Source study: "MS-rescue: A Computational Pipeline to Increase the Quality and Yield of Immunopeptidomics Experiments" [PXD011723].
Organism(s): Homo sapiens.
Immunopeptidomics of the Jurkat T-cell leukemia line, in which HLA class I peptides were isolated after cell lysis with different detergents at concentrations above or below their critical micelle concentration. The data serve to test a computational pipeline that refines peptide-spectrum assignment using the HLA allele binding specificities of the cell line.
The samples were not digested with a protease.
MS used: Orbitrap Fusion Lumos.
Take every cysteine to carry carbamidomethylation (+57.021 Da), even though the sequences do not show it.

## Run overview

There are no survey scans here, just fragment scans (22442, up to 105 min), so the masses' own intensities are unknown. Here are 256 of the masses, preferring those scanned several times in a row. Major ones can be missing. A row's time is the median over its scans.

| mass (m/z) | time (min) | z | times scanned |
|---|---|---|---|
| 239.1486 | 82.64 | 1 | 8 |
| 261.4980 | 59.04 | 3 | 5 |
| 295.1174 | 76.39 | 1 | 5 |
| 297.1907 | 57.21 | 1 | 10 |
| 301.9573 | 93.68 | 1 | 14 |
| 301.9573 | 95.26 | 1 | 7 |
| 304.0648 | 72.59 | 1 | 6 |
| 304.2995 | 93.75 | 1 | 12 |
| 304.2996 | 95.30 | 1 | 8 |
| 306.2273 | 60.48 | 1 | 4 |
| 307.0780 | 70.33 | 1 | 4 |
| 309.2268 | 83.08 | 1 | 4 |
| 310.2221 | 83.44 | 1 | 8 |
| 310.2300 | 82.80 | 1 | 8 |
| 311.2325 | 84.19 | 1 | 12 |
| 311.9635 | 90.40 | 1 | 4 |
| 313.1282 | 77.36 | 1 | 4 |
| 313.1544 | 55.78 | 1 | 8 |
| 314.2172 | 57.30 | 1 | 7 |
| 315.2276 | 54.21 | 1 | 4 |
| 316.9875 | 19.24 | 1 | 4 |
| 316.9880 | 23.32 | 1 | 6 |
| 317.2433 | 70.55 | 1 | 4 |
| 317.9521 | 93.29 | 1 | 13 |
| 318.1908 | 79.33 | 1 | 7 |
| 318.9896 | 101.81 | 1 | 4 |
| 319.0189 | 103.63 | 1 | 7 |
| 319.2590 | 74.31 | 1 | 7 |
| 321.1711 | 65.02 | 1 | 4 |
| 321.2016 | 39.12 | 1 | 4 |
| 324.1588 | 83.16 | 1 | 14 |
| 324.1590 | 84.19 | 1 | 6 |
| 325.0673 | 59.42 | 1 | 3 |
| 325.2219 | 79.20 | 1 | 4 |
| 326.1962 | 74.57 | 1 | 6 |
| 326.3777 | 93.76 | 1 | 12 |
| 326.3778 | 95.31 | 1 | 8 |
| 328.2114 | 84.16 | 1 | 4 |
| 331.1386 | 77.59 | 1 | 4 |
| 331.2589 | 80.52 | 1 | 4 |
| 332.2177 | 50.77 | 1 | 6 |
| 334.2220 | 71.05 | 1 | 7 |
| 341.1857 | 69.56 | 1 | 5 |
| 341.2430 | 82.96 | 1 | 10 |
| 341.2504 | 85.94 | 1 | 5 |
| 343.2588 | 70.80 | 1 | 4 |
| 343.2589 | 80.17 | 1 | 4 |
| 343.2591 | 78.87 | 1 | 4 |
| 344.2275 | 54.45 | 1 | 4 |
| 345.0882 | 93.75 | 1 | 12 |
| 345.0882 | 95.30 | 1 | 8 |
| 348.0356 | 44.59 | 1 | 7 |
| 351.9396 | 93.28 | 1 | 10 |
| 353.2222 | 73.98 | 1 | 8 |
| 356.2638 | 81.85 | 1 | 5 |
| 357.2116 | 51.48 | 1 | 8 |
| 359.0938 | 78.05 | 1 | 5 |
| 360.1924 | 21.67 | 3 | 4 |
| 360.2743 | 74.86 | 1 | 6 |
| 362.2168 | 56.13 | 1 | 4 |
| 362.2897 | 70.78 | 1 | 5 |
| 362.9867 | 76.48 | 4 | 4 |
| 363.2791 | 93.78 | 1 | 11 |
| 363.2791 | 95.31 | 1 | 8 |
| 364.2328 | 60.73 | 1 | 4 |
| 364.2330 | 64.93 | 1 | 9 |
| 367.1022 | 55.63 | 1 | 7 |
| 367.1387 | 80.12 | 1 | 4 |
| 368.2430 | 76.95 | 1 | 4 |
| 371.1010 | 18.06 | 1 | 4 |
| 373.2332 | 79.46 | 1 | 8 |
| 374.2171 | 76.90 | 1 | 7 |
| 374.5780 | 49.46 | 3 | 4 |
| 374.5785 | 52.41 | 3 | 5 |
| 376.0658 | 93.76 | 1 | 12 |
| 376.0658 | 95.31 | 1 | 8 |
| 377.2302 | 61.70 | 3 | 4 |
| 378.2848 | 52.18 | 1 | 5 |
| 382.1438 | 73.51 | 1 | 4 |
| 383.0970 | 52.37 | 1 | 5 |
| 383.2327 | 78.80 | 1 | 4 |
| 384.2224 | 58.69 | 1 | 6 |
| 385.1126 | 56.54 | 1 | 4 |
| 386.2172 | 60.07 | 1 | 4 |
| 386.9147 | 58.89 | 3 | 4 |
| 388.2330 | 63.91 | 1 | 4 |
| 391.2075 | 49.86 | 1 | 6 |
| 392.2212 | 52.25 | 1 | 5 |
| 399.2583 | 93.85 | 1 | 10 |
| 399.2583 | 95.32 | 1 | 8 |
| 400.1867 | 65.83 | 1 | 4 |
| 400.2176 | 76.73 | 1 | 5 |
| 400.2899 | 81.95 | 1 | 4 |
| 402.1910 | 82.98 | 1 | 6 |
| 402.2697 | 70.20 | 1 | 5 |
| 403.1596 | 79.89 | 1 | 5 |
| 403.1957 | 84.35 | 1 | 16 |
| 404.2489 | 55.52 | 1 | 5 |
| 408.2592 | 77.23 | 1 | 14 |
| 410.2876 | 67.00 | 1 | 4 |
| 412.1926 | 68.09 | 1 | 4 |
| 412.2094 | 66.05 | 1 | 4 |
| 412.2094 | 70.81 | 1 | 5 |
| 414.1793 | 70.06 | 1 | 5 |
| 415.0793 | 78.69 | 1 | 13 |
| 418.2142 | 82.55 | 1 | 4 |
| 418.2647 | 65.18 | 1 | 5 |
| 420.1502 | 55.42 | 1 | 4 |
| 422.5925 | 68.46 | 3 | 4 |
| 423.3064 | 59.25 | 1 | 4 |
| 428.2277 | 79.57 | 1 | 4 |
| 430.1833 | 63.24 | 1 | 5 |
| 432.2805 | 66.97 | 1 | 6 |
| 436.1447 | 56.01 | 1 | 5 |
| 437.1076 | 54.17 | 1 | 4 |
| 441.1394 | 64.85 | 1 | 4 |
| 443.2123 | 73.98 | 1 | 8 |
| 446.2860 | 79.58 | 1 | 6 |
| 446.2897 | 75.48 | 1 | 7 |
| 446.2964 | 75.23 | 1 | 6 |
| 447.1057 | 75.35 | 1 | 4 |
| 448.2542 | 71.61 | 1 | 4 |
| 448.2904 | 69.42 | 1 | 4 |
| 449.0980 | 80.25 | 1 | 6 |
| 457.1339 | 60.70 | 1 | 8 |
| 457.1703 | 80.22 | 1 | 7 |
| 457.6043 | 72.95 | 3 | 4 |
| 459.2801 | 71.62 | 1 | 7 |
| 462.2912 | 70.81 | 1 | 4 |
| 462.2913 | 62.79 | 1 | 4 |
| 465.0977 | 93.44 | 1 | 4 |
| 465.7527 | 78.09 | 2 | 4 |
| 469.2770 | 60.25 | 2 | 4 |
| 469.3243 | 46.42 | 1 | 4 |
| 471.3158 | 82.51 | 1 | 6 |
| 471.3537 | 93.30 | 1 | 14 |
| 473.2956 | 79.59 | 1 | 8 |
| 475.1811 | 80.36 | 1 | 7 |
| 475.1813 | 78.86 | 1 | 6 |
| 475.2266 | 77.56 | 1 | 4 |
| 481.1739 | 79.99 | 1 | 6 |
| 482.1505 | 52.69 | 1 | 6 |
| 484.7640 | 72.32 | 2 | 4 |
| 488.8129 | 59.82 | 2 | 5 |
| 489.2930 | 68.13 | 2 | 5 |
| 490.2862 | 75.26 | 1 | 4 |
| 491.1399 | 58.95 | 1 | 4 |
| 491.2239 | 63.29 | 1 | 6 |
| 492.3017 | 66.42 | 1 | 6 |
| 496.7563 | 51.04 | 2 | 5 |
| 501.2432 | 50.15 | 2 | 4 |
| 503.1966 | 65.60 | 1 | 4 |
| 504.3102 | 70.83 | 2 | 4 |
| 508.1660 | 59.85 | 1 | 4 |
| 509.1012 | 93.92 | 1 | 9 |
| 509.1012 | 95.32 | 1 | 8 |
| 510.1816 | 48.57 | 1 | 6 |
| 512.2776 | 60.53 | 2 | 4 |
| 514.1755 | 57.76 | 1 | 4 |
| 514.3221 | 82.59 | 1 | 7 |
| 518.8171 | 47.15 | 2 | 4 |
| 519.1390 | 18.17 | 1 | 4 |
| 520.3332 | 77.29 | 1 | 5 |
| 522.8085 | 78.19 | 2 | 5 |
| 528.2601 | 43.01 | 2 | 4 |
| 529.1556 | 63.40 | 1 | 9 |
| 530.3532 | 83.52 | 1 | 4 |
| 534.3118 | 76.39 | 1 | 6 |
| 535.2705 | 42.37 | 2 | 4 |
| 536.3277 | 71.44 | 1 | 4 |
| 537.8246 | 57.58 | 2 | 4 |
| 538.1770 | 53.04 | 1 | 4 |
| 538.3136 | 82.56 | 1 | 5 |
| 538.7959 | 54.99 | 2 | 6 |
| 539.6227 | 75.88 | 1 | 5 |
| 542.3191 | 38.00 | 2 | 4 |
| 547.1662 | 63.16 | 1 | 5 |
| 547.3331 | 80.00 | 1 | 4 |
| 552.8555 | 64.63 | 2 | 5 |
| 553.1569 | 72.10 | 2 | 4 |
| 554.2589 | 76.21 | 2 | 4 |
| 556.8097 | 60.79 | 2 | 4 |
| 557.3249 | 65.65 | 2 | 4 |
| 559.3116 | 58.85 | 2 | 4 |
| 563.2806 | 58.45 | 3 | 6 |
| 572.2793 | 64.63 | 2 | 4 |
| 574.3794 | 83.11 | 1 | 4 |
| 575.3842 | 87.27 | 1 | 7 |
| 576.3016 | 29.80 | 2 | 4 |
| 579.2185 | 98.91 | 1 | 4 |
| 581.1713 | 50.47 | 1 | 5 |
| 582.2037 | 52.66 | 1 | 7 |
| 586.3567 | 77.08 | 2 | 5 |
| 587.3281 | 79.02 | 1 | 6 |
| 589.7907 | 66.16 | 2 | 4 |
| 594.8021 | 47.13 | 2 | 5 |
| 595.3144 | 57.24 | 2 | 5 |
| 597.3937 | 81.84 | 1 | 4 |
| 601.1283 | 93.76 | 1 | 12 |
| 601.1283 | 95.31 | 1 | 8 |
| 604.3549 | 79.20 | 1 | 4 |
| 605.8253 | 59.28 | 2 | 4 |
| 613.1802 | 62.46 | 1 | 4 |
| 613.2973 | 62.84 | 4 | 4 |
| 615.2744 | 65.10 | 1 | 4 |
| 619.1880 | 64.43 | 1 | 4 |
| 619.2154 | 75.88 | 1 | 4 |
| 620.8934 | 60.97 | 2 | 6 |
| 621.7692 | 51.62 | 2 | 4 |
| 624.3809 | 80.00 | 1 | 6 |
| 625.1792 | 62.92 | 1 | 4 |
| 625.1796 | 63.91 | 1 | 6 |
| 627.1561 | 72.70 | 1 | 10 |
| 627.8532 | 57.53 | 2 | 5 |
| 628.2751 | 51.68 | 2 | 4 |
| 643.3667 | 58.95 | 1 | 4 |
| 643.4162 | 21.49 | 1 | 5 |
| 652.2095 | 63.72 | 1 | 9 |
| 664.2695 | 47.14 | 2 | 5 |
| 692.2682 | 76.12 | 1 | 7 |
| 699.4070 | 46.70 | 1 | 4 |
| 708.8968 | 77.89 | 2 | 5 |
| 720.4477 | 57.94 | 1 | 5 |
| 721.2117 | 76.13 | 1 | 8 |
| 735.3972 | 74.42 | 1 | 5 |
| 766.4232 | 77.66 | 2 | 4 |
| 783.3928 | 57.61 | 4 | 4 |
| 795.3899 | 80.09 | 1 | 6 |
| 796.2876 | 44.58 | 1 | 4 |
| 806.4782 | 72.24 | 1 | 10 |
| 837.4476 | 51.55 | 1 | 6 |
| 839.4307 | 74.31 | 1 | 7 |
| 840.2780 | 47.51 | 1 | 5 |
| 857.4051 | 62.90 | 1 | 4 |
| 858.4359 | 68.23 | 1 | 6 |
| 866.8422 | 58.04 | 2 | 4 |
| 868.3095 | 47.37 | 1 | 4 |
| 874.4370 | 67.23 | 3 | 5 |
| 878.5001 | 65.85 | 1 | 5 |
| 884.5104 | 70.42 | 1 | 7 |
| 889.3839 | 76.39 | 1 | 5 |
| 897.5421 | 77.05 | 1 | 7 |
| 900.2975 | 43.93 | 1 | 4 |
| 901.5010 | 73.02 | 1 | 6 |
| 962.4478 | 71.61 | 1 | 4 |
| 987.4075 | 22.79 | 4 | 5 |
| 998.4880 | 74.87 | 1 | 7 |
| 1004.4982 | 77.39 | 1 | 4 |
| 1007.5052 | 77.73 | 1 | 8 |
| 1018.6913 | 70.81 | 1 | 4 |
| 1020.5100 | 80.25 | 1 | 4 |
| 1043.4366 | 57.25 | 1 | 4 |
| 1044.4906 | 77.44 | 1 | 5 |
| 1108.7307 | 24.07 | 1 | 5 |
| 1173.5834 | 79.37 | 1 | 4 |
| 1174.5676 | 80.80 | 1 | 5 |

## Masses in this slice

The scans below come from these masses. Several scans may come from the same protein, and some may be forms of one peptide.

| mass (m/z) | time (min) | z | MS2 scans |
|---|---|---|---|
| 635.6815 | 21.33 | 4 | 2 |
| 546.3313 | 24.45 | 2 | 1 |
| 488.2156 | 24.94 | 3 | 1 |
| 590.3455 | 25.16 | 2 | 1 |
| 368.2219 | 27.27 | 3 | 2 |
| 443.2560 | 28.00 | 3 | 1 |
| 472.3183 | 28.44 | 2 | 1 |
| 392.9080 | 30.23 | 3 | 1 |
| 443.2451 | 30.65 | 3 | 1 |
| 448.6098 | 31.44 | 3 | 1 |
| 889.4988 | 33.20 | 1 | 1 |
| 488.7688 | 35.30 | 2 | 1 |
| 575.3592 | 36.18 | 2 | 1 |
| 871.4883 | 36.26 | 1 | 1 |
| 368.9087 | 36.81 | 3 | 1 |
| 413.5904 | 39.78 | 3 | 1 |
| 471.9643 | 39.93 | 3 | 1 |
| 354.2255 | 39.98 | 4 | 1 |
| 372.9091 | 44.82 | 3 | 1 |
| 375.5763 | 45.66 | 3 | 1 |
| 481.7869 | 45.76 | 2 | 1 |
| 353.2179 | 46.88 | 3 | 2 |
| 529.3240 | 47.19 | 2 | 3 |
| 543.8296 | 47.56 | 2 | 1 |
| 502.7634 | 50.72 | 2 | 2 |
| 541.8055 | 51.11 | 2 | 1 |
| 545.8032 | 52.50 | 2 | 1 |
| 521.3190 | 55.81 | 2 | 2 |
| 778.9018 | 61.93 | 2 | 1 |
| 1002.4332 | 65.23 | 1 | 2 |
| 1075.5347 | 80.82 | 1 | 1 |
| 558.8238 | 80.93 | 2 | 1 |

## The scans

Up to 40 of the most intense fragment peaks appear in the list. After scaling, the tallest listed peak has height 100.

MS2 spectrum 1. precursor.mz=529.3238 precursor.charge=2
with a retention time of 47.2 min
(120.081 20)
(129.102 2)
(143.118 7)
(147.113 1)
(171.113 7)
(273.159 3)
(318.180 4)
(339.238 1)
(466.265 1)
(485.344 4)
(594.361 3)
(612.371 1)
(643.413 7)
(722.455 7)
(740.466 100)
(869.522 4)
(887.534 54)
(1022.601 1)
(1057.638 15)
Annotation:
m/z 147.11: y1 +K
m/z 485.34: y4 +PLK
m/z 643.41: y6 +GT
m/z 740.47: y7 +P
m/z 887.53: y8 +F
m/z 171.11: b2 +GI
m/z 318.18: b3 +F
m/z 129.10: y1-H2O
m/z 722.46: y7-H2O
m/z 869.52: y8-H2O
m/z 143.12: a2
m/z 1057.64: parent
m/z 339.24: PLK internal
m/z 466.27: PGTPL internal
m/z 594.36: PGTPLK internal
m/z 120.08: immonium F
Peptide candidates:
  GIFPGTPLKK, almost certain

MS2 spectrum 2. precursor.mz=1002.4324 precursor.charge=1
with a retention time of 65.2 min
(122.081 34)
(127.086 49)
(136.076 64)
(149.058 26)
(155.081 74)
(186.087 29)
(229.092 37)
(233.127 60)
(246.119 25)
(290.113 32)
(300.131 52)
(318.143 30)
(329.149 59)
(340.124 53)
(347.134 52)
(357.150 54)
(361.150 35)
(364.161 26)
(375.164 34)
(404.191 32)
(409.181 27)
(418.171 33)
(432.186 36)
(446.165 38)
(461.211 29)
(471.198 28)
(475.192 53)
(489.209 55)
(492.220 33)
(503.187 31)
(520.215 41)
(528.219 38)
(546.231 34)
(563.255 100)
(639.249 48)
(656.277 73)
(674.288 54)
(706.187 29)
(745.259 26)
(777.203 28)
Annotation:
m/z 329.15: y2 +YF
m/z 155.08: b2 +GP
m/z 318.14: b3 +Y
m/z 375.16: b4 +G
m/z 432.19: b5 +G
m/z 489.21: b6 +G
m/z 546.23: b7 +G
m/z 674.29: b8 +Q
m/z 471.20: b6-H2O
m/z 528.22: b7-H2O
m/z 656.28: b8-H2O
m/z 127.09: a2
m/z 404.19: a5
m/z 461.21: a6
m/z 229.09: GGGG internal
m/z 300.13: GGGQ internal
m/z 136.08: immonium Y
Peptide candidates:
  GPYGGGGQYF, almost certain

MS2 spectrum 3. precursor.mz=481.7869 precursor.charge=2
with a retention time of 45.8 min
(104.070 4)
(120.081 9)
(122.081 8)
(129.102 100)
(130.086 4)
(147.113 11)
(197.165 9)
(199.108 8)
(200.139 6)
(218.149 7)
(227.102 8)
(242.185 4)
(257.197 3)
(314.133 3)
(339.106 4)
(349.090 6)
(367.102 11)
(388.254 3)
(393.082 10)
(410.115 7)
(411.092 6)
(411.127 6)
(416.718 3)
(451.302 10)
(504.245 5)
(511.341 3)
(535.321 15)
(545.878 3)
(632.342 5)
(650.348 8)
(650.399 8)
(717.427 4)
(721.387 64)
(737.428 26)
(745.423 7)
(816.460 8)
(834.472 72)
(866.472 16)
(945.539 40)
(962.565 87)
Annotation:
m/z 147.11: y1 +K
m/z 218.15: y2 +A
m/z 388.25: y4 +GL
m/z 535.32: y5 +F
m/z 650.35: y6 +D
m/z 721.39: y7 +A
m/z 834.47: y8 +L
m/z 242.19: b2 +KL
m/z 632.34: b6
m/z 745.42: b7 +L
m/z 816.46: b8 +A
m/z 129.10: y1-H2O
m/z 130.09: y1-NH3
m/z 200.14: y2-H2O
m/z 717.43: a7
m/z 962.57: parent
m/z 120.08: immonium F
Peptide candidates:
  KLADFGLAK, about even
  KIADFGLAK, about even

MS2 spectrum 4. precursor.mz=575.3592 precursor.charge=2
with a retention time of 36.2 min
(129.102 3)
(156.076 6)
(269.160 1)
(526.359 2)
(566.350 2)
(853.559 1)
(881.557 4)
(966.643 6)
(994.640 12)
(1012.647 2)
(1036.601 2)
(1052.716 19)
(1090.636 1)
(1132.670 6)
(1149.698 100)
Annotation:
m/z 156.08: y1 +H
m/z 269.16: y2 +L
m/z 881.56: b7
m/z 994.64: b8 +L
m/z 853.56: a7
m/z 966.64: a8
m/z 566.35: parent-H2O^2
Peptide candidates:
  RLLEKQLLH, highly likely

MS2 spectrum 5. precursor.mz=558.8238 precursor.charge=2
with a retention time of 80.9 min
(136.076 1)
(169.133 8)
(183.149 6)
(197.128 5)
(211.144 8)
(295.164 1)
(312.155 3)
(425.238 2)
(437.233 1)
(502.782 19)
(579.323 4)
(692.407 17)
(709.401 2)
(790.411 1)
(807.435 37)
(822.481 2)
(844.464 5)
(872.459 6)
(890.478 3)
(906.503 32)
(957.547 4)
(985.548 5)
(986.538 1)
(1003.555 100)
Annotation:
m/z 295.16: y2 +YL
m/z 579.32: y4 +RQ
m/z 692.41: y5 +I
m/z 807.44: y6 +D
m/z 906.50: y7 +V
m/z 1003.56: y8 +P
m/z 211.14: b2 +LP
m/z 425.24: b4 +VD
m/z 822.48: b7 +IRQ
m/z 985.55: b8 +Y
m/z 790.41: y6-NH3
m/z 183.15: a2
m/z 957.55: a8
m/z 169.13: PV-CO internal
m/z 197.13: PV internal
m/z 312.16: PVD internal
m/z 709.40: PVDIRQ internal
m/z 136.08: immonium Y
Peptide candidates:
  LPVDIRQYL, almost certain

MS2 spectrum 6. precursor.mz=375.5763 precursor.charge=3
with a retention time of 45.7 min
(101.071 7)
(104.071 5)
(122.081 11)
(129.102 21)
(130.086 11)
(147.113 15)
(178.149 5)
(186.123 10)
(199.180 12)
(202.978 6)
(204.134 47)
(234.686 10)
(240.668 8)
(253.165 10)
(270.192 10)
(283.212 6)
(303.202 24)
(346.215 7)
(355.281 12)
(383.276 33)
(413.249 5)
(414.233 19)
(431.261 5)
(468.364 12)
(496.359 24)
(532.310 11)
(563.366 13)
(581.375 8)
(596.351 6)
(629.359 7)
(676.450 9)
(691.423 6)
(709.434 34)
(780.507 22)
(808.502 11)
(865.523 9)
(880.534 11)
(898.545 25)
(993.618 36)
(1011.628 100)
Annotation:
m/z 147.11: y1 +K
m/z 204.13: y2 +G
m/z 303.20: y3 +V
m/z 431.26: y4 +Q
m/z 532.31: y5 +T
m/z 629.36: y6 +P
m/z 898.55: y8 +RI
m/z 1011.63: y9 +L
m/z 383.28: b3 +ILR
m/z 496.36: b4 +I
m/z 129.10: y1-H2O
m/z 130.09: y1-NH3
m/z 186.12: y2-H2O
m/z 413.25: y4-H2O
m/z 414.23: y4-NH3
m/z 880.53: y8-H2O
m/z 993.62: y9-H2O
m/z 676.45: b6-H2O
m/z 199.18: a2
m/z 355.28: a3
m/z 468.36: a4
m/z 270.19: LR internal
m/z 101.07: immonium Q
Peptide candidates:
  ILRIPTQVGK, almost certain

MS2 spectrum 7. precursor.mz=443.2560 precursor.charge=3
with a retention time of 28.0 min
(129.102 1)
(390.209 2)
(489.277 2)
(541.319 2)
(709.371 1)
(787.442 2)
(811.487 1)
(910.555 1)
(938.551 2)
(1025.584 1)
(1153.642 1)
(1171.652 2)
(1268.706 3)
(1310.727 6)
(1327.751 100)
Annotation:
m/z 390.21: y3 +SQR
m/z 489.28: y4 +V
m/z 787.44: y7 +GQL
m/z 1171.65: y10 +LRD
m/z 541.32: b4
m/z 938.55: b8
m/z 1025.58: b9 +S
m/z 1153.64: b10 +Q
m/z 709.37: b6-NH3
m/z 910.56: a8
m/z 1327.75: parent
Peptide candidates:
  RLRDGQLVSQR, highly likely

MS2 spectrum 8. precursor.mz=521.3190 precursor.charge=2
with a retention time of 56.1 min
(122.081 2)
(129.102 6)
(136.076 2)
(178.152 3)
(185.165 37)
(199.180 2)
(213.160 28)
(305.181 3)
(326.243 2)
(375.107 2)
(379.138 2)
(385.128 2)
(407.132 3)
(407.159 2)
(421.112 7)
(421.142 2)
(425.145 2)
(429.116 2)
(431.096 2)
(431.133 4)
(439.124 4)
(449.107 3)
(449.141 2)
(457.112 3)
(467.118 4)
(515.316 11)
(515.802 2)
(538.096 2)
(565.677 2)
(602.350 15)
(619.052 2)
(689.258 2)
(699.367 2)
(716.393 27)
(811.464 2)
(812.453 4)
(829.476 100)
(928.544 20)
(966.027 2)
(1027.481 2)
Annotation:
m/z 305.18: y3 +TGK
m/z 515.32: y5 +PL
m/z 602.35: y6 +S
m/z 716.39: y7 +N
m/z 829.48: y8 +L
m/z 928.54: y9 +V
m/z 213.16: b2 +IV
m/z 326.24: b3 +L
m/z 129.10: y1-H2O
m/z 699.37: y7-NH3
m/z 811.46: y8-H2O
m/z 812.45: y8-NH3
m/z 185.17: a2
Peptide candidates:
  IVLNSPLTGK, almost certain

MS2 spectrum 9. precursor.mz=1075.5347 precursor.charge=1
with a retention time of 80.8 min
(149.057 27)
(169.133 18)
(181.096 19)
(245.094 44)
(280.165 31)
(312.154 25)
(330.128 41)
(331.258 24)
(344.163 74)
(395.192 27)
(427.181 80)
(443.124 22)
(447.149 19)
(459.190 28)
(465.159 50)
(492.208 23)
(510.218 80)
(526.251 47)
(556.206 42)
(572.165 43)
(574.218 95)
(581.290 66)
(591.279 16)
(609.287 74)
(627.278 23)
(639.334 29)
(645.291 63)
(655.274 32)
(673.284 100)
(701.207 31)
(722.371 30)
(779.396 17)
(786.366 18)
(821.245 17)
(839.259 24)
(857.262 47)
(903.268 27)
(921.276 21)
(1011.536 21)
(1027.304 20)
Annotation:
m/z 245.09: b2 +M[Oxidation]P
m/z 344.16: b3 +V
m/z 459.19: b4 +D
m/z 574.22: b5 +D
m/z 673.28: b6 +V
m/z 786.37: b7 +I
m/z 181.10: b2-CH4SO
m/z 280.17: b3-CH4SO
m/z 395.19: b4-CH4SO
m/z 510.22: b5-CH4SO
m/z 556.21: b5-H2O
m/z 609.29: b6-CH4SO
m/z 655.27: b6-H2O
m/z 722.37: b7-CH4SO
m/z 779.40: b8-CH4SO
m/z 645.29: a6
m/z 1011.54: parent-CH4SO
m/z 312.15: PVD internal
m/z 330.13: VDD internal
m/z 427.18: PVDD internal
m/z 526.25: PVDDV internal
m/z 639.33: PVDDVI internal
Peptide candidates:
  M[Oxidation]PVDDVIGTL, almost certain

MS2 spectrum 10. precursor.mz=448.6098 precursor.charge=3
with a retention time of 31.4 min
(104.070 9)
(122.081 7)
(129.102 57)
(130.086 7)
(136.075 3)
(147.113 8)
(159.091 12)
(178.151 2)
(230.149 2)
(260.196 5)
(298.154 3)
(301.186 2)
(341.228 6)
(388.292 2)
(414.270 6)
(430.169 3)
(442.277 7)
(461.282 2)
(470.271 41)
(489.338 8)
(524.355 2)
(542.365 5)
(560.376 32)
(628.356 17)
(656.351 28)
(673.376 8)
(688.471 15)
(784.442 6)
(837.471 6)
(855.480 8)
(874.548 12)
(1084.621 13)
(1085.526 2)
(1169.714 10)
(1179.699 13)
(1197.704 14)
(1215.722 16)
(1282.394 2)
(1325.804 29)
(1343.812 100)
Annotation:
m/z 147.11: y1 +K
m/z 260.20: y2 +L
m/z 388.29: y3 +K
m/z 489.34: y4 +T
m/z 560.38: y5 +A
m/z 688.47: y6 +K
m/z 874.55: y7 +W
m/z 341.23: b3 +RLA
m/z 470.27: b4 +E
m/z 656.35: b5 +W
m/z 784.44: b6 +K
m/z 855.48: b7 +A
m/z 1084.62: b9 +TK
m/z 1197.70: b10 +L
m/z 129.10: y1-H2O
m/z 130.09: y1-NH3
m/z 542.37: y5-H2O
m/z 837.47: b7-H2O
m/z 1179.70: b10-H2O
m/z 442.28: a4
m/z 628.36: a5
m/z 1169.71: a10
m/z 1343.81: parent
m/z 230.15: TK internal
m/z 301.19: KAT internal
m/z 414.27: ATKL internal
m/z 159.09: immonium W
Peptide candidates:
  RLAEWKATKLK, almost certain

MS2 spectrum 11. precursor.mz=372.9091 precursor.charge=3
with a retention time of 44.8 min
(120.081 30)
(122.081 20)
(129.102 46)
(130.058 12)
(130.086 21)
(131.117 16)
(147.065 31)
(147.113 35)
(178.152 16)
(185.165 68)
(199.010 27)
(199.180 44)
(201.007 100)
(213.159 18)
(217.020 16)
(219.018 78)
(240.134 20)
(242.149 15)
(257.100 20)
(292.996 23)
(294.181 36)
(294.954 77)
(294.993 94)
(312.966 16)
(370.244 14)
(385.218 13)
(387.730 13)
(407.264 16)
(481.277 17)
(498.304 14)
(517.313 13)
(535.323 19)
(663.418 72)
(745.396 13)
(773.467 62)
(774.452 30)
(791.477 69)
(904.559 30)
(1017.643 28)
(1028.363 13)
Annotation:
m/z 147.11: y1 +K
m/z 294.18: y2 +F
m/z 407.26: y3 +I
m/z 535.32: y4 +Q
m/z 663.42: y5 +K
m/z 791.48: y6 +Q
m/z 904.56: y7 +I
m/z 1017.64: y8 +L
m/z 213.16: b2 +VL
m/z 129.10: y1-H2O
m/z 130.09: y1-NH3
m/z 517.31: y4-H2O
m/z 774.45: y6-NH3
m/z 387.73: y6-NH3^2
m/z 185.17: a2
m/z 370.24: IQK internal
m/z 385.22: QKQ internal
m/z 498.30: IQKQ internal
m/z 120.08: immonium F
Peptide candidates:
  VLIQKQIFK, almost certain

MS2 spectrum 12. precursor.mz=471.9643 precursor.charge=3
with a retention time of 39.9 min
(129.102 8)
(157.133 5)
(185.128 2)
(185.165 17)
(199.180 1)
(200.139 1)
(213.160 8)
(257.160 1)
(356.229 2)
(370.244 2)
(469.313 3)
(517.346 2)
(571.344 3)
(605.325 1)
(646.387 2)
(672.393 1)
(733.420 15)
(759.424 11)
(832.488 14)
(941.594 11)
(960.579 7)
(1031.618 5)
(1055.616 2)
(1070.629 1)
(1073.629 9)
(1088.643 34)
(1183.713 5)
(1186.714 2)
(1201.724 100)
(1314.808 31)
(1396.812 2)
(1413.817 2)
Annotation:
m/z 517.35: y4
m/z 646.39: y5 +E
m/z 733.42: y6 +S
m/z 832.49: y7 +V
m/z 960.58: y8 +K
m/z 1031.62: y9 +A
m/z 1088.64: y10 +G
m/z 1201.72: y11 +L
m/z 1314.81: y12 +L
m/z 213.16: b2 +VL
m/z 129.10: y1-H2O
m/z 200.14: y3-NH3^2
m/z 1070.63: y10-H2O
m/z 1183.71: y11-H2O
m/z 185.17: a2
m/z 257.16: GAK internal
m/z 356.23: GAKV internal
m/z 370.24: LGAK internal
Peptide candidates:
  VLLGAKVSETIRK, almost certain

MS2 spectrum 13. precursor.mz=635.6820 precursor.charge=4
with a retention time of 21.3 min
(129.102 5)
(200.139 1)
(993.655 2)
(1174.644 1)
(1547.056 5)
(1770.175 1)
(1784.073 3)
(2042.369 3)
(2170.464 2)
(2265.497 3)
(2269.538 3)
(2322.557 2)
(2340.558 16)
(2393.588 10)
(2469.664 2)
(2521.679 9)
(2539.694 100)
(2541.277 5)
Annotation:
m/z 1547.06: y14
m/z 2042.37: y19
m/z 2170.46: y20 +K
m/z 2269.54: y21 +V
m/z 2340.56: y22 +A
m/z 200.14: b2 +AK
m/z 993.66: b10
m/z 1770.18: b17
m/z 2265.50: b22
m/z 2393.59: b23 +K
m/z 129.10: y1-H2O
m/z 2539.69: parent
Peptide candidates:
  AKAVKPKAAKPKVVKPKKAAPKKK, highly likely

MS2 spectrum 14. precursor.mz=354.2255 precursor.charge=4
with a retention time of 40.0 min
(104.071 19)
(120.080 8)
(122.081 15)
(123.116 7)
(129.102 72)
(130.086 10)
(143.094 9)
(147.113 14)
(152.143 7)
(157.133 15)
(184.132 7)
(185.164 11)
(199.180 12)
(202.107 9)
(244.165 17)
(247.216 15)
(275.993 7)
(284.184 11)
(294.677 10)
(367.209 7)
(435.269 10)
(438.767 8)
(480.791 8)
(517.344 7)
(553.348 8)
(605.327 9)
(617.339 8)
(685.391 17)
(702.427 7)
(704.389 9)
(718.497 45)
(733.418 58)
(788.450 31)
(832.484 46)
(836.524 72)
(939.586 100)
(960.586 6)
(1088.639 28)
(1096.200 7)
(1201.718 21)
The same neutral mass as scan 12, at another charge and at about the same time. The peaks in common include scan 12's y4, y6, y7, y8, y10 and y11.
Annotation:
m/z 147.11: y1 +K
m/z 517.34: y4 +TIR
m/z 733.42: y6 +SE
m/z 367.21: y6^2
m/z 832.48: y7 +V
m/z 960.59: y8 +K
m/z 480.79: y8^2
m/z 1088.64: y10 +GA
m/z 1201.72: y11 +L
m/z 129.10: y1-H2O
m/z 130.09: y1-NH3
m/z 185.16: a2
Peptide candidates:
  VLLGAKVSETIRK, almost certain

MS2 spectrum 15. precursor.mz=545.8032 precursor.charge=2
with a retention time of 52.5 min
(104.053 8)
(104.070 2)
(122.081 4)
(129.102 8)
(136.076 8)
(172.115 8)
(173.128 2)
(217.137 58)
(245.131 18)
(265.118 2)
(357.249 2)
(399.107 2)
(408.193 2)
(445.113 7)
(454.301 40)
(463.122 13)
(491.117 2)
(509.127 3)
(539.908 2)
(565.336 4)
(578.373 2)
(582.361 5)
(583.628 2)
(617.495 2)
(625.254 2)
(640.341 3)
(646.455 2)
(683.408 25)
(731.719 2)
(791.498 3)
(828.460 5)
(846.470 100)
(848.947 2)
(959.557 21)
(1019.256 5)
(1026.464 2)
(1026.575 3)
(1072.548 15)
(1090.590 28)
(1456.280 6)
Annotation:
m/z 357.25: y3 +PLK
m/z 454.30: y4 +P
m/z 582.36: y5 +Q
m/z 683.41: y6 +T
m/z 846.47: y7 +Y
m/z 959.56: y8 +L
m/z 245.13: b2 +ML
m/z 408.19: b3 +Y
m/z 129.10: y1-H2O
m/z 565.34: y5-NH3
m/z 828.46: y7-H2O
m/z 217.14: a2
m/z 1090.59: parent
m/z 265.12: YT internal
m/z 104.05: immonium M
m/z 136.08: immonium Y
Peptide candidates:
  MLYTQPPLK, almost certain

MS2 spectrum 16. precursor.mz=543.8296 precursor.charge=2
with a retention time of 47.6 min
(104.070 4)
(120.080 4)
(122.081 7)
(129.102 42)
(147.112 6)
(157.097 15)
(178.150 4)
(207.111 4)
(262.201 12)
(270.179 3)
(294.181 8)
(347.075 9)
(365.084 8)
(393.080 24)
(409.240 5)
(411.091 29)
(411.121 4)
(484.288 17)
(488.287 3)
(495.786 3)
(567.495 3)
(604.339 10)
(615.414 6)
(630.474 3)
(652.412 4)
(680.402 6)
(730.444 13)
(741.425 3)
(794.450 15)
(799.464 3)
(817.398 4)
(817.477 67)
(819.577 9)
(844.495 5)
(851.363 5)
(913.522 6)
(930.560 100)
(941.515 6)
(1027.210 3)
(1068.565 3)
Annotation:
m/z 147.11: y1 +K
m/z 615.41: y5
m/z 730.44: y6 +D
m/z 817.48: y7 +S
m/z 409.24: y7^2
m/z 930.56: y8 +L
m/z 157.10: b2 +GV
m/z 270.18: b3 +L
m/z 799.46: y7-H2O
m/z 913.52: y8-NH3
m/z 794.45: b8-H2O
m/z 129.10: a2
Peptide candidates:
  GVLSDINLKK, almost certain

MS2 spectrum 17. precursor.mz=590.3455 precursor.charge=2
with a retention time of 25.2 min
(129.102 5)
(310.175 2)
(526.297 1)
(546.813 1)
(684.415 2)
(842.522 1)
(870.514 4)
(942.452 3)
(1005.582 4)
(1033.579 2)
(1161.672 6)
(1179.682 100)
Annotation:
m/z 310.18: y2 +YK
m/z 684.42: b6
m/z 870.51: b8 +SV
m/z 1033.58: b9 +Y
m/z 129.10: y1-H2O
m/z 1005.58: y9-H2O
m/z 842.52: a8
m/z 1179.68: parent
Peptide candidates:
  RVSNVKSVYK, highly likely

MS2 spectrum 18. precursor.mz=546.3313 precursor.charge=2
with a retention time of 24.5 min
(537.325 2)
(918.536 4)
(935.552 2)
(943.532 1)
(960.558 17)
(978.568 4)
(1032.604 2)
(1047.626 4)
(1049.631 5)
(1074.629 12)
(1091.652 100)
Annotation:
m/z 935.55: y8
m/z 960.56: b8
m/z 918.54: y8-NH3
m/z 943.53: b8-NH3
m/z 537.33: parent-H2O^2
m/z 1091.65: parent
Peptide candidates:
  RPHGRTVRL, highly likely

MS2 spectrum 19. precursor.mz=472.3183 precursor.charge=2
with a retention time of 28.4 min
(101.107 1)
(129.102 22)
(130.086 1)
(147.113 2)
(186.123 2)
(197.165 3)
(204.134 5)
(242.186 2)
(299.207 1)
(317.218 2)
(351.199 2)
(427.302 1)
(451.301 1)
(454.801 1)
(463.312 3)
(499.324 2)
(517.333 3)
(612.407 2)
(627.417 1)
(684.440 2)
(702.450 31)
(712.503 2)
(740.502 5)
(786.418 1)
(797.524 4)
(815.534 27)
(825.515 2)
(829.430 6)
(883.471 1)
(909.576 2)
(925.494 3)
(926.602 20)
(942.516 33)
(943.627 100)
Annotation:
m/z 147.11: y1 +K
m/z 204.13: y2 +G
m/z 317.22: y3 +L
m/z 517.33: y5 +SI
m/z 702.45: y7 +GK
m/z 815.53: y8 +I
m/z 242.19: b2 +KI
m/z 299.21: b3 +G
m/z 427.30: b4 +K
m/z 627.42: b6 +SI
m/z 740.50: b7 +L
m/z 797.52: b8 +G
m/z 129.10: y1-H2O
m/z 130.09: y1-NH3
m/z 186.12: y2-H2O
m/z 499.32: y5-H2O
m/z 684.44: y7-H2O
m/z 101.11: a1
m/z 712.50: a7
m/z 463.31: parent-H2O^2
m/z 943.63: parent
Peptide candidates:
  KIGKSILGK, almost certain

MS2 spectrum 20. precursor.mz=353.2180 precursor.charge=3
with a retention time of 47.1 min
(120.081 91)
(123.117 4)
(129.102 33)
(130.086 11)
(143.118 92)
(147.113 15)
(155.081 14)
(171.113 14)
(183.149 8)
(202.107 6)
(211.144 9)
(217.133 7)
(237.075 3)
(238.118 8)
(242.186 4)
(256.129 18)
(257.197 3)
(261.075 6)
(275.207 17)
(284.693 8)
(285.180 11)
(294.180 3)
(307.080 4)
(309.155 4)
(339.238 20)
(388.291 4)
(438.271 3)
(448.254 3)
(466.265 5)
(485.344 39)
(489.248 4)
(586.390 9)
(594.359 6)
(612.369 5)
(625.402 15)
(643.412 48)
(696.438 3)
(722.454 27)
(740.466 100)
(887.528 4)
The same neutral mass as scan 1, at another charge and at about the same time. Shared peaks include that scan's b2, y1, y4, y6, y7 and y8.
Annotation:
m/z 147.11: y1 +K
m/z 275.21: y2 +K
m/z 388.29: y3 +L
m/z 485.34: y4 +P
m/z 586.39: y5 +T
m/z 643.41: y6 +G
m/z 740.47: y7 +P
m/z 887.53: y8 +F
m/z 171.11: b2 +GI
m/z 129.10: y1-H2O
m/z 130.09: y1-NH3
m/z 257.20: y2-H2O
m/z 284.69: y5-H2O^2
m/z 625.40: y6-H2O
m/z 722.45: y7-H2O
m/z 143.12: a2
m/z 155.08: PG internal
m/z 183.15: PL-CO internal
m/z 211.14: PL internal
m/z 238.12: PGT-H2O internal
m/z 242.19: LK internal
m/z 256.13: PGT internal
m/z 339.24: PLK internal
m/z 466.27: PGTPL internal
m/z 594.36: PGTPLK internal
m/z 120.08: immonium F
Peptide candidates:
  GIFPGTPLKK, almost certain

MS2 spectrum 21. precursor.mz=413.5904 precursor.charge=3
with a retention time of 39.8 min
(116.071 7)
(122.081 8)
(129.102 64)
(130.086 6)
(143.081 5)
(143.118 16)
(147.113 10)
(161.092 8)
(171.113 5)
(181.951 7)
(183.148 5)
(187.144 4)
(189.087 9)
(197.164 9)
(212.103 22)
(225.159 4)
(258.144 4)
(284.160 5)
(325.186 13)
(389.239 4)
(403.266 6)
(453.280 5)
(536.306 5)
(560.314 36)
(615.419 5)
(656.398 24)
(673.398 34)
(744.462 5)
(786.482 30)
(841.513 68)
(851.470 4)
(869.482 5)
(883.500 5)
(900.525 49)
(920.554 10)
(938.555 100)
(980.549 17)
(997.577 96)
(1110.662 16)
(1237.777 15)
Annotation:
m/z 147.11: y1 +K
m/z 560.31: y5
m/z 673.40: y6 +L
m/z 786.48: y7 +L
m/z 900.53: y8 +N
m/z 997.58: y9 +P
m/z 1110.66: y10 +L
m/z 453.28: b4
m/z 129.10: y1-H2O
m/z 130.09: y1-NH3
m/z 258.14: y2-H2O
m/z 883.50: y8-NH3
m/z 980.55: y9-NH3
m/z 225.16: b2-NH3
m/z 143.12: LG-CO internal
m/z 171.11: LG internal
m/z 212.10: PN internal
m/z 325.19: LPN internal
Peptide candidates:
  KLPNLLGRAEK, almost certain

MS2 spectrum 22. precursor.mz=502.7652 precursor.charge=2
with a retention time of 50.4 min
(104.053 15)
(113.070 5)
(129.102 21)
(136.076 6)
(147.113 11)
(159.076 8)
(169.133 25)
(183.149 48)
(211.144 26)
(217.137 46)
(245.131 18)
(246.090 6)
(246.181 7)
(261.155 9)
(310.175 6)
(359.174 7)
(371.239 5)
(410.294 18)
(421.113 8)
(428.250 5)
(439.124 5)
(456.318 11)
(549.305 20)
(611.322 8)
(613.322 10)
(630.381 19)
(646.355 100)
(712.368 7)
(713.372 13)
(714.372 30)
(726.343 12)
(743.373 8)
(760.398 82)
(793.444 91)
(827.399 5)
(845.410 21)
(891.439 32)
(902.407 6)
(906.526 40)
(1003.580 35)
Annotation:
m/z 147.11: y1 +K
m/z 549.31: y5
m/z 646.36: y6 +P
m/z 760.40: y7 +N
m/z 891.44: y8 +M
m/z 245.13: b2 +IM
m/z 359.17: b3 +N
m/z 129.10: y1-H2O
m/z 743.37: y7-NH3
m/z 217.14: a2
m/z 104.05: immonium M
Peptide candidates:
  IMNPPFGTK, almost certain

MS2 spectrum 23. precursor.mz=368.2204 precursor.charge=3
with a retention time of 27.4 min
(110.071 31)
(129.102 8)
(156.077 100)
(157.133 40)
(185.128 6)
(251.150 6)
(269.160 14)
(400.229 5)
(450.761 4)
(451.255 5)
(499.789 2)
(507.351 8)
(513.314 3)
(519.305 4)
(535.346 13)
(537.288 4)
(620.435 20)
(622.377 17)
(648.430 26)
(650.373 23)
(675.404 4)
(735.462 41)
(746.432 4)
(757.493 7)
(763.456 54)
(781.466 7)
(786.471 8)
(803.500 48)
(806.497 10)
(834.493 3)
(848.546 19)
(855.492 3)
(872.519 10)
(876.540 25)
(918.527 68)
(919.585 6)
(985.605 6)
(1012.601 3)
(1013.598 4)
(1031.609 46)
Annotation:
m/z 156.08: y1 +H
m/z 269.16: y2 +L
m/z 519.31: y4 +HL
m/z 675.40: y5 +R
m/z 803.50: y6 +K
m/z 918.53: y7 +D
m/z 1031.61: y8 +L
m/z 185.13: b2 +AL
m/z 834.49: b7
m/z 251.15: y2-H2O
m/z 786.47: y6-NH3
m/z 450.76: y7-H2O^2
m/z 451.26: y7-NH3^2
m/z 1013.60: y8-H2O
m/z 157.13: a2
m/z 806.50: a7
m/z 400.23: DKR internal
m/z 513.31: LDKR internal
m/z 535.35: KRHL internal
m/z 537.29: DKRH internal
m/z 110.07: immonium H
Peptide candidates:
  ALDKRHLLH, almost certain

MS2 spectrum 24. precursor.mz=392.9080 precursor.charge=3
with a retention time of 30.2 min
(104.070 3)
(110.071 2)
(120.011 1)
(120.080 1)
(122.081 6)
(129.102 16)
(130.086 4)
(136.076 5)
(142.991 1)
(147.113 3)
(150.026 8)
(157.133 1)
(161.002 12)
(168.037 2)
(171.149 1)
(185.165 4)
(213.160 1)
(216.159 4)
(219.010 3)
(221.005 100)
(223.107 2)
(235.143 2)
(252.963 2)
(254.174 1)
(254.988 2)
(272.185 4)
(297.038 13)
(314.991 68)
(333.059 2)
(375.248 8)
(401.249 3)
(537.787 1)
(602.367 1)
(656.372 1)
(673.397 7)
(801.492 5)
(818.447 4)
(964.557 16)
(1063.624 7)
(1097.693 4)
Annotation:
m/z 147.11: y1 +K
m/z 673.40: y6
m/z 801.49: y7 +K
m/z 401.25: y7^2
m/z 964.56: y8 +Y
m/z 1063.62: y9 +V
m/z 213.16: b2 +IV
m/z 129.10: y1-H2O
m/z 130.09: y1-NH3
m/z 656.37: y6-NH3
m/z 185.17: a2
m/z 136.08: immonium Y
Peptide candidates:
  IVYKIRAADK, almost certain

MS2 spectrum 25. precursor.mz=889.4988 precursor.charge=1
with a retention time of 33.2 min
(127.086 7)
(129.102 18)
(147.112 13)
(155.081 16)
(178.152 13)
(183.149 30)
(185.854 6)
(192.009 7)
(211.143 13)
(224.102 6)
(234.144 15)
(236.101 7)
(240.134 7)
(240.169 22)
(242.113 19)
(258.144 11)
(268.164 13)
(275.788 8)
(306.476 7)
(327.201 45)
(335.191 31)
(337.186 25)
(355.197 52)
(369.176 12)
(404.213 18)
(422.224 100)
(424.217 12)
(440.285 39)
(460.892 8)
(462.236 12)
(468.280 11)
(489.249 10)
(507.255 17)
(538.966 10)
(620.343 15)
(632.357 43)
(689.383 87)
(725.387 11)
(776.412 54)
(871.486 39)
Annotation:
m/z 147.11: y1 +K
m/z 234.14: y2 +S
m/z 335.19: y3 +T
m/z 422.22: y4 +S
m/z 632.36: y6 +PI
m/z 689.38: y7 +G
m/z 776.41: y8 +S
m/z 258.14: b3 +ISG
m/z 355.20: b4 +P
m/z 468.28: b5 +I
m/z 129.10: y1-H2O
m/z 404.21: y4-H2O
m/z 337.19: b4-H2O
m/z 725.39: b8-H2O
m/z 327.20: a4
m/z 440.29: a5
m/z 871.49: parent-H2O
m/z 127.09: GP-CO internal
m/z 155.08: GP internal
m/z 183.15: PI-CO internal
m/z 211.14: PI internal
m/z 224.10: SGP-H2O internal
m/z 242.11: SGP internal
m/z 268.16: GPI internal
Peptide candidates:
  ISGPISTSK, almost certain

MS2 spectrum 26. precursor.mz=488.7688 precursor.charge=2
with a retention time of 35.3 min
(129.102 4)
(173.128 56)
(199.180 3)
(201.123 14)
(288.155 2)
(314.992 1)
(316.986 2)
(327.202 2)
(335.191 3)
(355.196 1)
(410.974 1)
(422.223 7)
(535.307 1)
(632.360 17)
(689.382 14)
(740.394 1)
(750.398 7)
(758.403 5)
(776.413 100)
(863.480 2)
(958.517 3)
Compared with scan 25, this peptide measures about 87.03 Da heavier. Shared peaks include scan 25's y3, y4, y6, y7 and y8.
Annotation:
m/z 335.19: y3 +TSK
m/z 422.22: y4 +S
m/z 535.31: y5 +I
m/z 632.36: y6 +P
m/z 689.38: y7 +G
m/z 776.41: y8 +S
m/z 201.12: b2 +SI
m/z 288.16: b3 +S
m/z 129.10: y1-H2O
m/z 758.40: y8-H2O
m/z 173.13: a2
m/z 355.20: ISGP internal
Peptide candidates:
  SISGPISTSK, almost certain

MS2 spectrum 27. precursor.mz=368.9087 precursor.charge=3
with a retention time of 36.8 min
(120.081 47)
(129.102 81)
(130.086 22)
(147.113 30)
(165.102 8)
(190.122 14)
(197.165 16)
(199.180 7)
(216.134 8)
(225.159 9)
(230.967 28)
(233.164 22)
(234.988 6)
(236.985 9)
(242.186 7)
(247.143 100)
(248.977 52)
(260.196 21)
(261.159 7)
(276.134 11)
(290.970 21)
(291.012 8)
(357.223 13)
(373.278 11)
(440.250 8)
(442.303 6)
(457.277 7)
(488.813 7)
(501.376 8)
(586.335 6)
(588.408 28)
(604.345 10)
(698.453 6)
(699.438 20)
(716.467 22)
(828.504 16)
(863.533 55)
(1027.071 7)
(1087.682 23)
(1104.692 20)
Annotation:
m/z 147.11: y1 +K
m/z 260.20: y2 +L
m/z 373.28: y3 +L
m/z 501.38: y4 +K
m/z 588.41: y5 +S
m/z 716.47: y6 +Q
m/z 863.53: y7 +F
m/z 488.81: y8^2 +L
m/z 242.19: b2 +KL
m/z 604.35: b5 +FQS
m/z 129.10: y1-H2O
m/z 130.09: y1-NH3
m/z 698.45: y6-H2O
m/z 699.44: y6-NH3
m/z 225.16: b2-NH3
m/z 586.34: b5-H2O
m/z 828.50: b7-NH3
m/z 216.13: SK internal
m/z 233.16: LF-CO internal
m/z 261.16: LF internal
m/z 276.13: FQ internal
m/z 442.30: SKLL internal
m/z 457.28: QSKL internal
m/z 120.08: immonium F
Peptide candidates:
  KLFQSKLLK, more likely than not
  KLFQSKLIK, less likely

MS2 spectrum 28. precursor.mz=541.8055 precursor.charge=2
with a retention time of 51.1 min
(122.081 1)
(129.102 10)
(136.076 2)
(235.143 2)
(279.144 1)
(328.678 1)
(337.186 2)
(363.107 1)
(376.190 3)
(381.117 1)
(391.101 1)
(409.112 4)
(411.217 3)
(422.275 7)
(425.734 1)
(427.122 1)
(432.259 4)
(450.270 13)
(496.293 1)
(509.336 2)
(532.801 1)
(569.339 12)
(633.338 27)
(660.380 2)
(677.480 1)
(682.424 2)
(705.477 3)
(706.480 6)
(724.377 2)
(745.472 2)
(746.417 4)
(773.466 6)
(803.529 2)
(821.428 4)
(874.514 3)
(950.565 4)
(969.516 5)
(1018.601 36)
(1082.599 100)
Annotation:
m/z 633.34: y5
m/z 746.42: y6 +L
m/z 874.51: y7 +K
m/z 337.19: b3 +[Gln->pyro-Glu]-QPK
m/z 450.27: b4 +L
m/z 425.73: b7^2 +PM[Oxidation]R
m/z 569.34: y5-CH4SO
m/z 682.42: y6-CH4SO
m/z 432.26: b4-H2O
m/z 422.28: a4
m/z 532.80: parent-H2O^2
m/z 1082.60: parent
Peptide candidates:
  [Gln->pyro-Glu]-QPKLPM[Oxidation]RTL, almost certain

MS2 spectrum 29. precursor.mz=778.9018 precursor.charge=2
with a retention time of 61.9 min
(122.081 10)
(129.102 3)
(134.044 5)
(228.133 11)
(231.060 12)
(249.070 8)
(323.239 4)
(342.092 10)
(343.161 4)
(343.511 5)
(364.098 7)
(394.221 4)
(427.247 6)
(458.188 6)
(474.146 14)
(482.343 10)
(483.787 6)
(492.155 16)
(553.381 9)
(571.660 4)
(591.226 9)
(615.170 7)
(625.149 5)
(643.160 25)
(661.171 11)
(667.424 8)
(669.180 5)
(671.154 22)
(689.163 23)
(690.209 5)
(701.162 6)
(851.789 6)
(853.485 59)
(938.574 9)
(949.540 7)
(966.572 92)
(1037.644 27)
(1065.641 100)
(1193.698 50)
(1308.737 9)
Annotation:
m/z 134.04: y1 +D
m/z 249.07: y2 +D
m/z 364.10: y3 +D
m/z 492.16: y4 +Q
m/z 591.23: y5 +V
m/z 482.34: b4
m/z 553.38: b5 +A
m/z 667.42: b6 +N
m/z 853.49: b8 +GE
m/z 427.25: b8^2
m/z 966.57: b9 +I
m/z 483.79: b9^2
m/z 1065.64: b10 +V
m/z 1193.70: b11 +Q
m/z 1308.74: b12 +D
m/z 231.06: y2-H2O
m/z 474.15: y4-H2O
m/z 949.54: b9-NH3
m/z 938.57: a9
m/z 1037.64: a10
m/z 228.13: VQ internal
m/z 343.16: VQD internal
m/z 458.19: VQDD internal
Peptide candidates:
  VRILANGEIVQDDD, almost certain

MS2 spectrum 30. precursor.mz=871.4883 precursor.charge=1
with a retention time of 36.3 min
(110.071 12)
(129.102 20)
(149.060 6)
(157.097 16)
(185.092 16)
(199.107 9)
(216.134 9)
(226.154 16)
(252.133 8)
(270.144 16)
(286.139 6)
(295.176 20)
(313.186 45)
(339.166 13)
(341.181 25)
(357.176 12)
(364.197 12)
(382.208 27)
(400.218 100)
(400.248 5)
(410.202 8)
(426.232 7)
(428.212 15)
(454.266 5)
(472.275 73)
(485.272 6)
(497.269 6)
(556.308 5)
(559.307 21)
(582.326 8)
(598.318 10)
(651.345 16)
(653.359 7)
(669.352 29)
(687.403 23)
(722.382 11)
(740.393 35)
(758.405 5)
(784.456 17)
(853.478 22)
Annotation:
m/z 472.28: y5
m/z 559.31: y6 +S
m/z 687.40: y7 +K
m/z 784.46: y8 +P
m/z 185.09: b2 +SP
m/z 313.19: b3 +K
m/z 400.22: b4 +S
m/z 497.27: b5 +P
m/z 598.32: b6 +T
m/z 669.35: b7 +A
m/z 740.39: b8 +A
m/z 454.27: y5-H2O
m/z 382.21: b4-H2O
m/z 651.35: b7-H2O
m/z 722.38: b8-H2O
m/z 157.10: a2
m/z 853.48: parent-H2O
m/z 199.11: PT internal
m/z 216.13: KS internal
m/z 226.15: PK internal
m/z 252.13: PTA-H2O internal
m/z 270.14: PTA internal
m/z 286.14: SPT internal
m/z 341.18: PTAA internal
m/z 357.18: SPTA internal
m/z 582.33: PKSPTA internal
Peptide candidates:
  SPKSPTAAL, almost certain

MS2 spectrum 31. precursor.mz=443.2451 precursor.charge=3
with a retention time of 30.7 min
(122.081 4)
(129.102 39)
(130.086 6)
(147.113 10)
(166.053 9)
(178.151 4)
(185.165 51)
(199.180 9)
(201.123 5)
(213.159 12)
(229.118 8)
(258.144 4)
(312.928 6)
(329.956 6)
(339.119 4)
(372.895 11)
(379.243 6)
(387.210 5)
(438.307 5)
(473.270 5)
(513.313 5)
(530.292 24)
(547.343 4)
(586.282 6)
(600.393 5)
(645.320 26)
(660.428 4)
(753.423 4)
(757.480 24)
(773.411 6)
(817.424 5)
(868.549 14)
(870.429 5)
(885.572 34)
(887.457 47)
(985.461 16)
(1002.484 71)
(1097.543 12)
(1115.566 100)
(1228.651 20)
Annotation:
m/z 147.11: y1 +K
m/z 473.27: y4 +PTQ
m/z 530.29: y5 +G
m/z 645.32: y6 +D
m/z 773.41: y7 +K
m/z 387.21: y7^2
m/z 887.46: y8 +N
m/z 1002.48: y9 +D
m/z 1115.57: y10 +I
m/z 1228.65: y11 +I
m/z 213.16: b2 +VI
m/z 129.10: y1-H2O
m/z 130.09: y1-NH3
m/z 258.14: y2-NH3
m/z 870.43: y8-NH3
m/z 985.46: y9-NH3
m/z 185.17: a2
m/z 201.12: ID-CO internal
m/z 229.12: ID internal
Peptide candidates:
  VIIDNKDGPTQK, almost certain

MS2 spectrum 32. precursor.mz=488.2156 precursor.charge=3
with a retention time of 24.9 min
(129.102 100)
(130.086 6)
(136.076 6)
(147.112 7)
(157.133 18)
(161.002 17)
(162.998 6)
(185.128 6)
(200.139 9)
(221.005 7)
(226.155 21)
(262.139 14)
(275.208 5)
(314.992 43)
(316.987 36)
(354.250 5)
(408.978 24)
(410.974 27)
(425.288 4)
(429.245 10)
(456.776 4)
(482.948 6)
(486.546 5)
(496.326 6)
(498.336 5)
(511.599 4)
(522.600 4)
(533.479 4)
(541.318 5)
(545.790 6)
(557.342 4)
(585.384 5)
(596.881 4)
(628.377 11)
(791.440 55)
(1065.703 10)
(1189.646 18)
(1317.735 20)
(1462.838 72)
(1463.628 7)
Annotation: -
Peptide candidates: no peptide assigned

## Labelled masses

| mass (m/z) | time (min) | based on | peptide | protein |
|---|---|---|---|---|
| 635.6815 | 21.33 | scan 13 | AKAVKPKAAKPKVVKPKKAAPKKK | H1-2 |
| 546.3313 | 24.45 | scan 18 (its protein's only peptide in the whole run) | RPHGRTVRL | RPF1 (rests on one peptide) |
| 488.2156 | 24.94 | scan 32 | no label | - |
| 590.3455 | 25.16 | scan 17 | RVSNVKSVYK | MCM4 |
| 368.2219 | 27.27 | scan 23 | ALDKRHLLH | APPBP2 |
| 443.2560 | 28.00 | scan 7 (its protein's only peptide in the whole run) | RLRDGQLVSQR | EGLN2 (rests on one peptide) |
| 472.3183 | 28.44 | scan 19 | KIGKSILGK | EEF2K |
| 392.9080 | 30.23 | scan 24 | IVYKIRAADK | ATP5MJ |
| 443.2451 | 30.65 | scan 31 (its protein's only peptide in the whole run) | VIIDNKDGPTQK | APH1B (rests on one peptide) |
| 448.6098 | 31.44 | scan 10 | RLAEWKATKLK | PDCL3 |
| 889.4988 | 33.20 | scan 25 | ISGPISTSK | SPECC1L |
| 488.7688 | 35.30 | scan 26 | SISGPISTSK | SPECC1L |
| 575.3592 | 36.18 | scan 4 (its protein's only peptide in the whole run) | RLLEKQLLH | GEMIN4 (rests on one peptide) |
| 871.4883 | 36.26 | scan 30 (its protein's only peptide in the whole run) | SPKSPTAAL | CEP55 (rests on one peptide) |
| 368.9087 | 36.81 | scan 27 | KLFQSKLLK (I or L uncertain) | FAM120A (or a close relative) |
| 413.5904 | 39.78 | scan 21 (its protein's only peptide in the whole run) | KLPNLLGRAEK | SAMM50 (rests on one peptide) |
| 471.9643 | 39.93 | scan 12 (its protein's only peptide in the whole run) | VLLGAKVSETIRK | SLC20A1 (rests on one peptide) |
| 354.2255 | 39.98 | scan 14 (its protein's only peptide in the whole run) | VLLGAKVSETIRK | SLC20A1 (rests on one peptide) |
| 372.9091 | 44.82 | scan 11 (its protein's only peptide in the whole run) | VLIQKQIFK | IPO7 (rests on one peptide) |
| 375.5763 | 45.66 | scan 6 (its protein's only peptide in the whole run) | ILRIPTQVGK | RAB11FIP1 (rests on one peptide) |
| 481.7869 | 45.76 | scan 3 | KLADFGLAK (I or L uncertain) | CDK7 (or a close relative) |
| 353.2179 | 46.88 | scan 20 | GIFPGTPLKK | PROSER1 |
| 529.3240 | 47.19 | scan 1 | GIFPGTPLKK | PROSER1 |
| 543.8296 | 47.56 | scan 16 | GVLSDINLKK | NET1 |
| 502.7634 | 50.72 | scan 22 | IMNPPFGTK | METTL5 |
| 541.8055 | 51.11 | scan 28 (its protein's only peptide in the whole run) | [Gln->pyro-Glu]-QPKLPM[Oxidation]RTL | EIF4G3 (rests on one peptide) |
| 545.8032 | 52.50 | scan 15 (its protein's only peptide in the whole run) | MLYTQPPLK | MED15 (rests on one peptide) |
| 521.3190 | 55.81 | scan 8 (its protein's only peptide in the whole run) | IVLNSPLTGK | GRAMD1C (rests on one peptide) |
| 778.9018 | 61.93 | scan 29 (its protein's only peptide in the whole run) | VRILANGEIVQDDD | FAM241B (rests on one peptide) |
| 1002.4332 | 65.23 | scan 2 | GPYGGGGQYF | HNRNPA1 (or a close relative) |
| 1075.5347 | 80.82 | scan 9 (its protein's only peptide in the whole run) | M[Oxidation]PVDDVIGTL | NIPA2 (rests on one peptide) |
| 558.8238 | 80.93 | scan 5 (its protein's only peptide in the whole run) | LPVDIRQYL | STAT2 (rests on one peptide) |

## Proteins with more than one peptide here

- Scans 25 and 26: 2 peptides of Cytospin-A (SPECC1L, Q69YQ0). These scans cover residues 887-896 of its 1117 residues.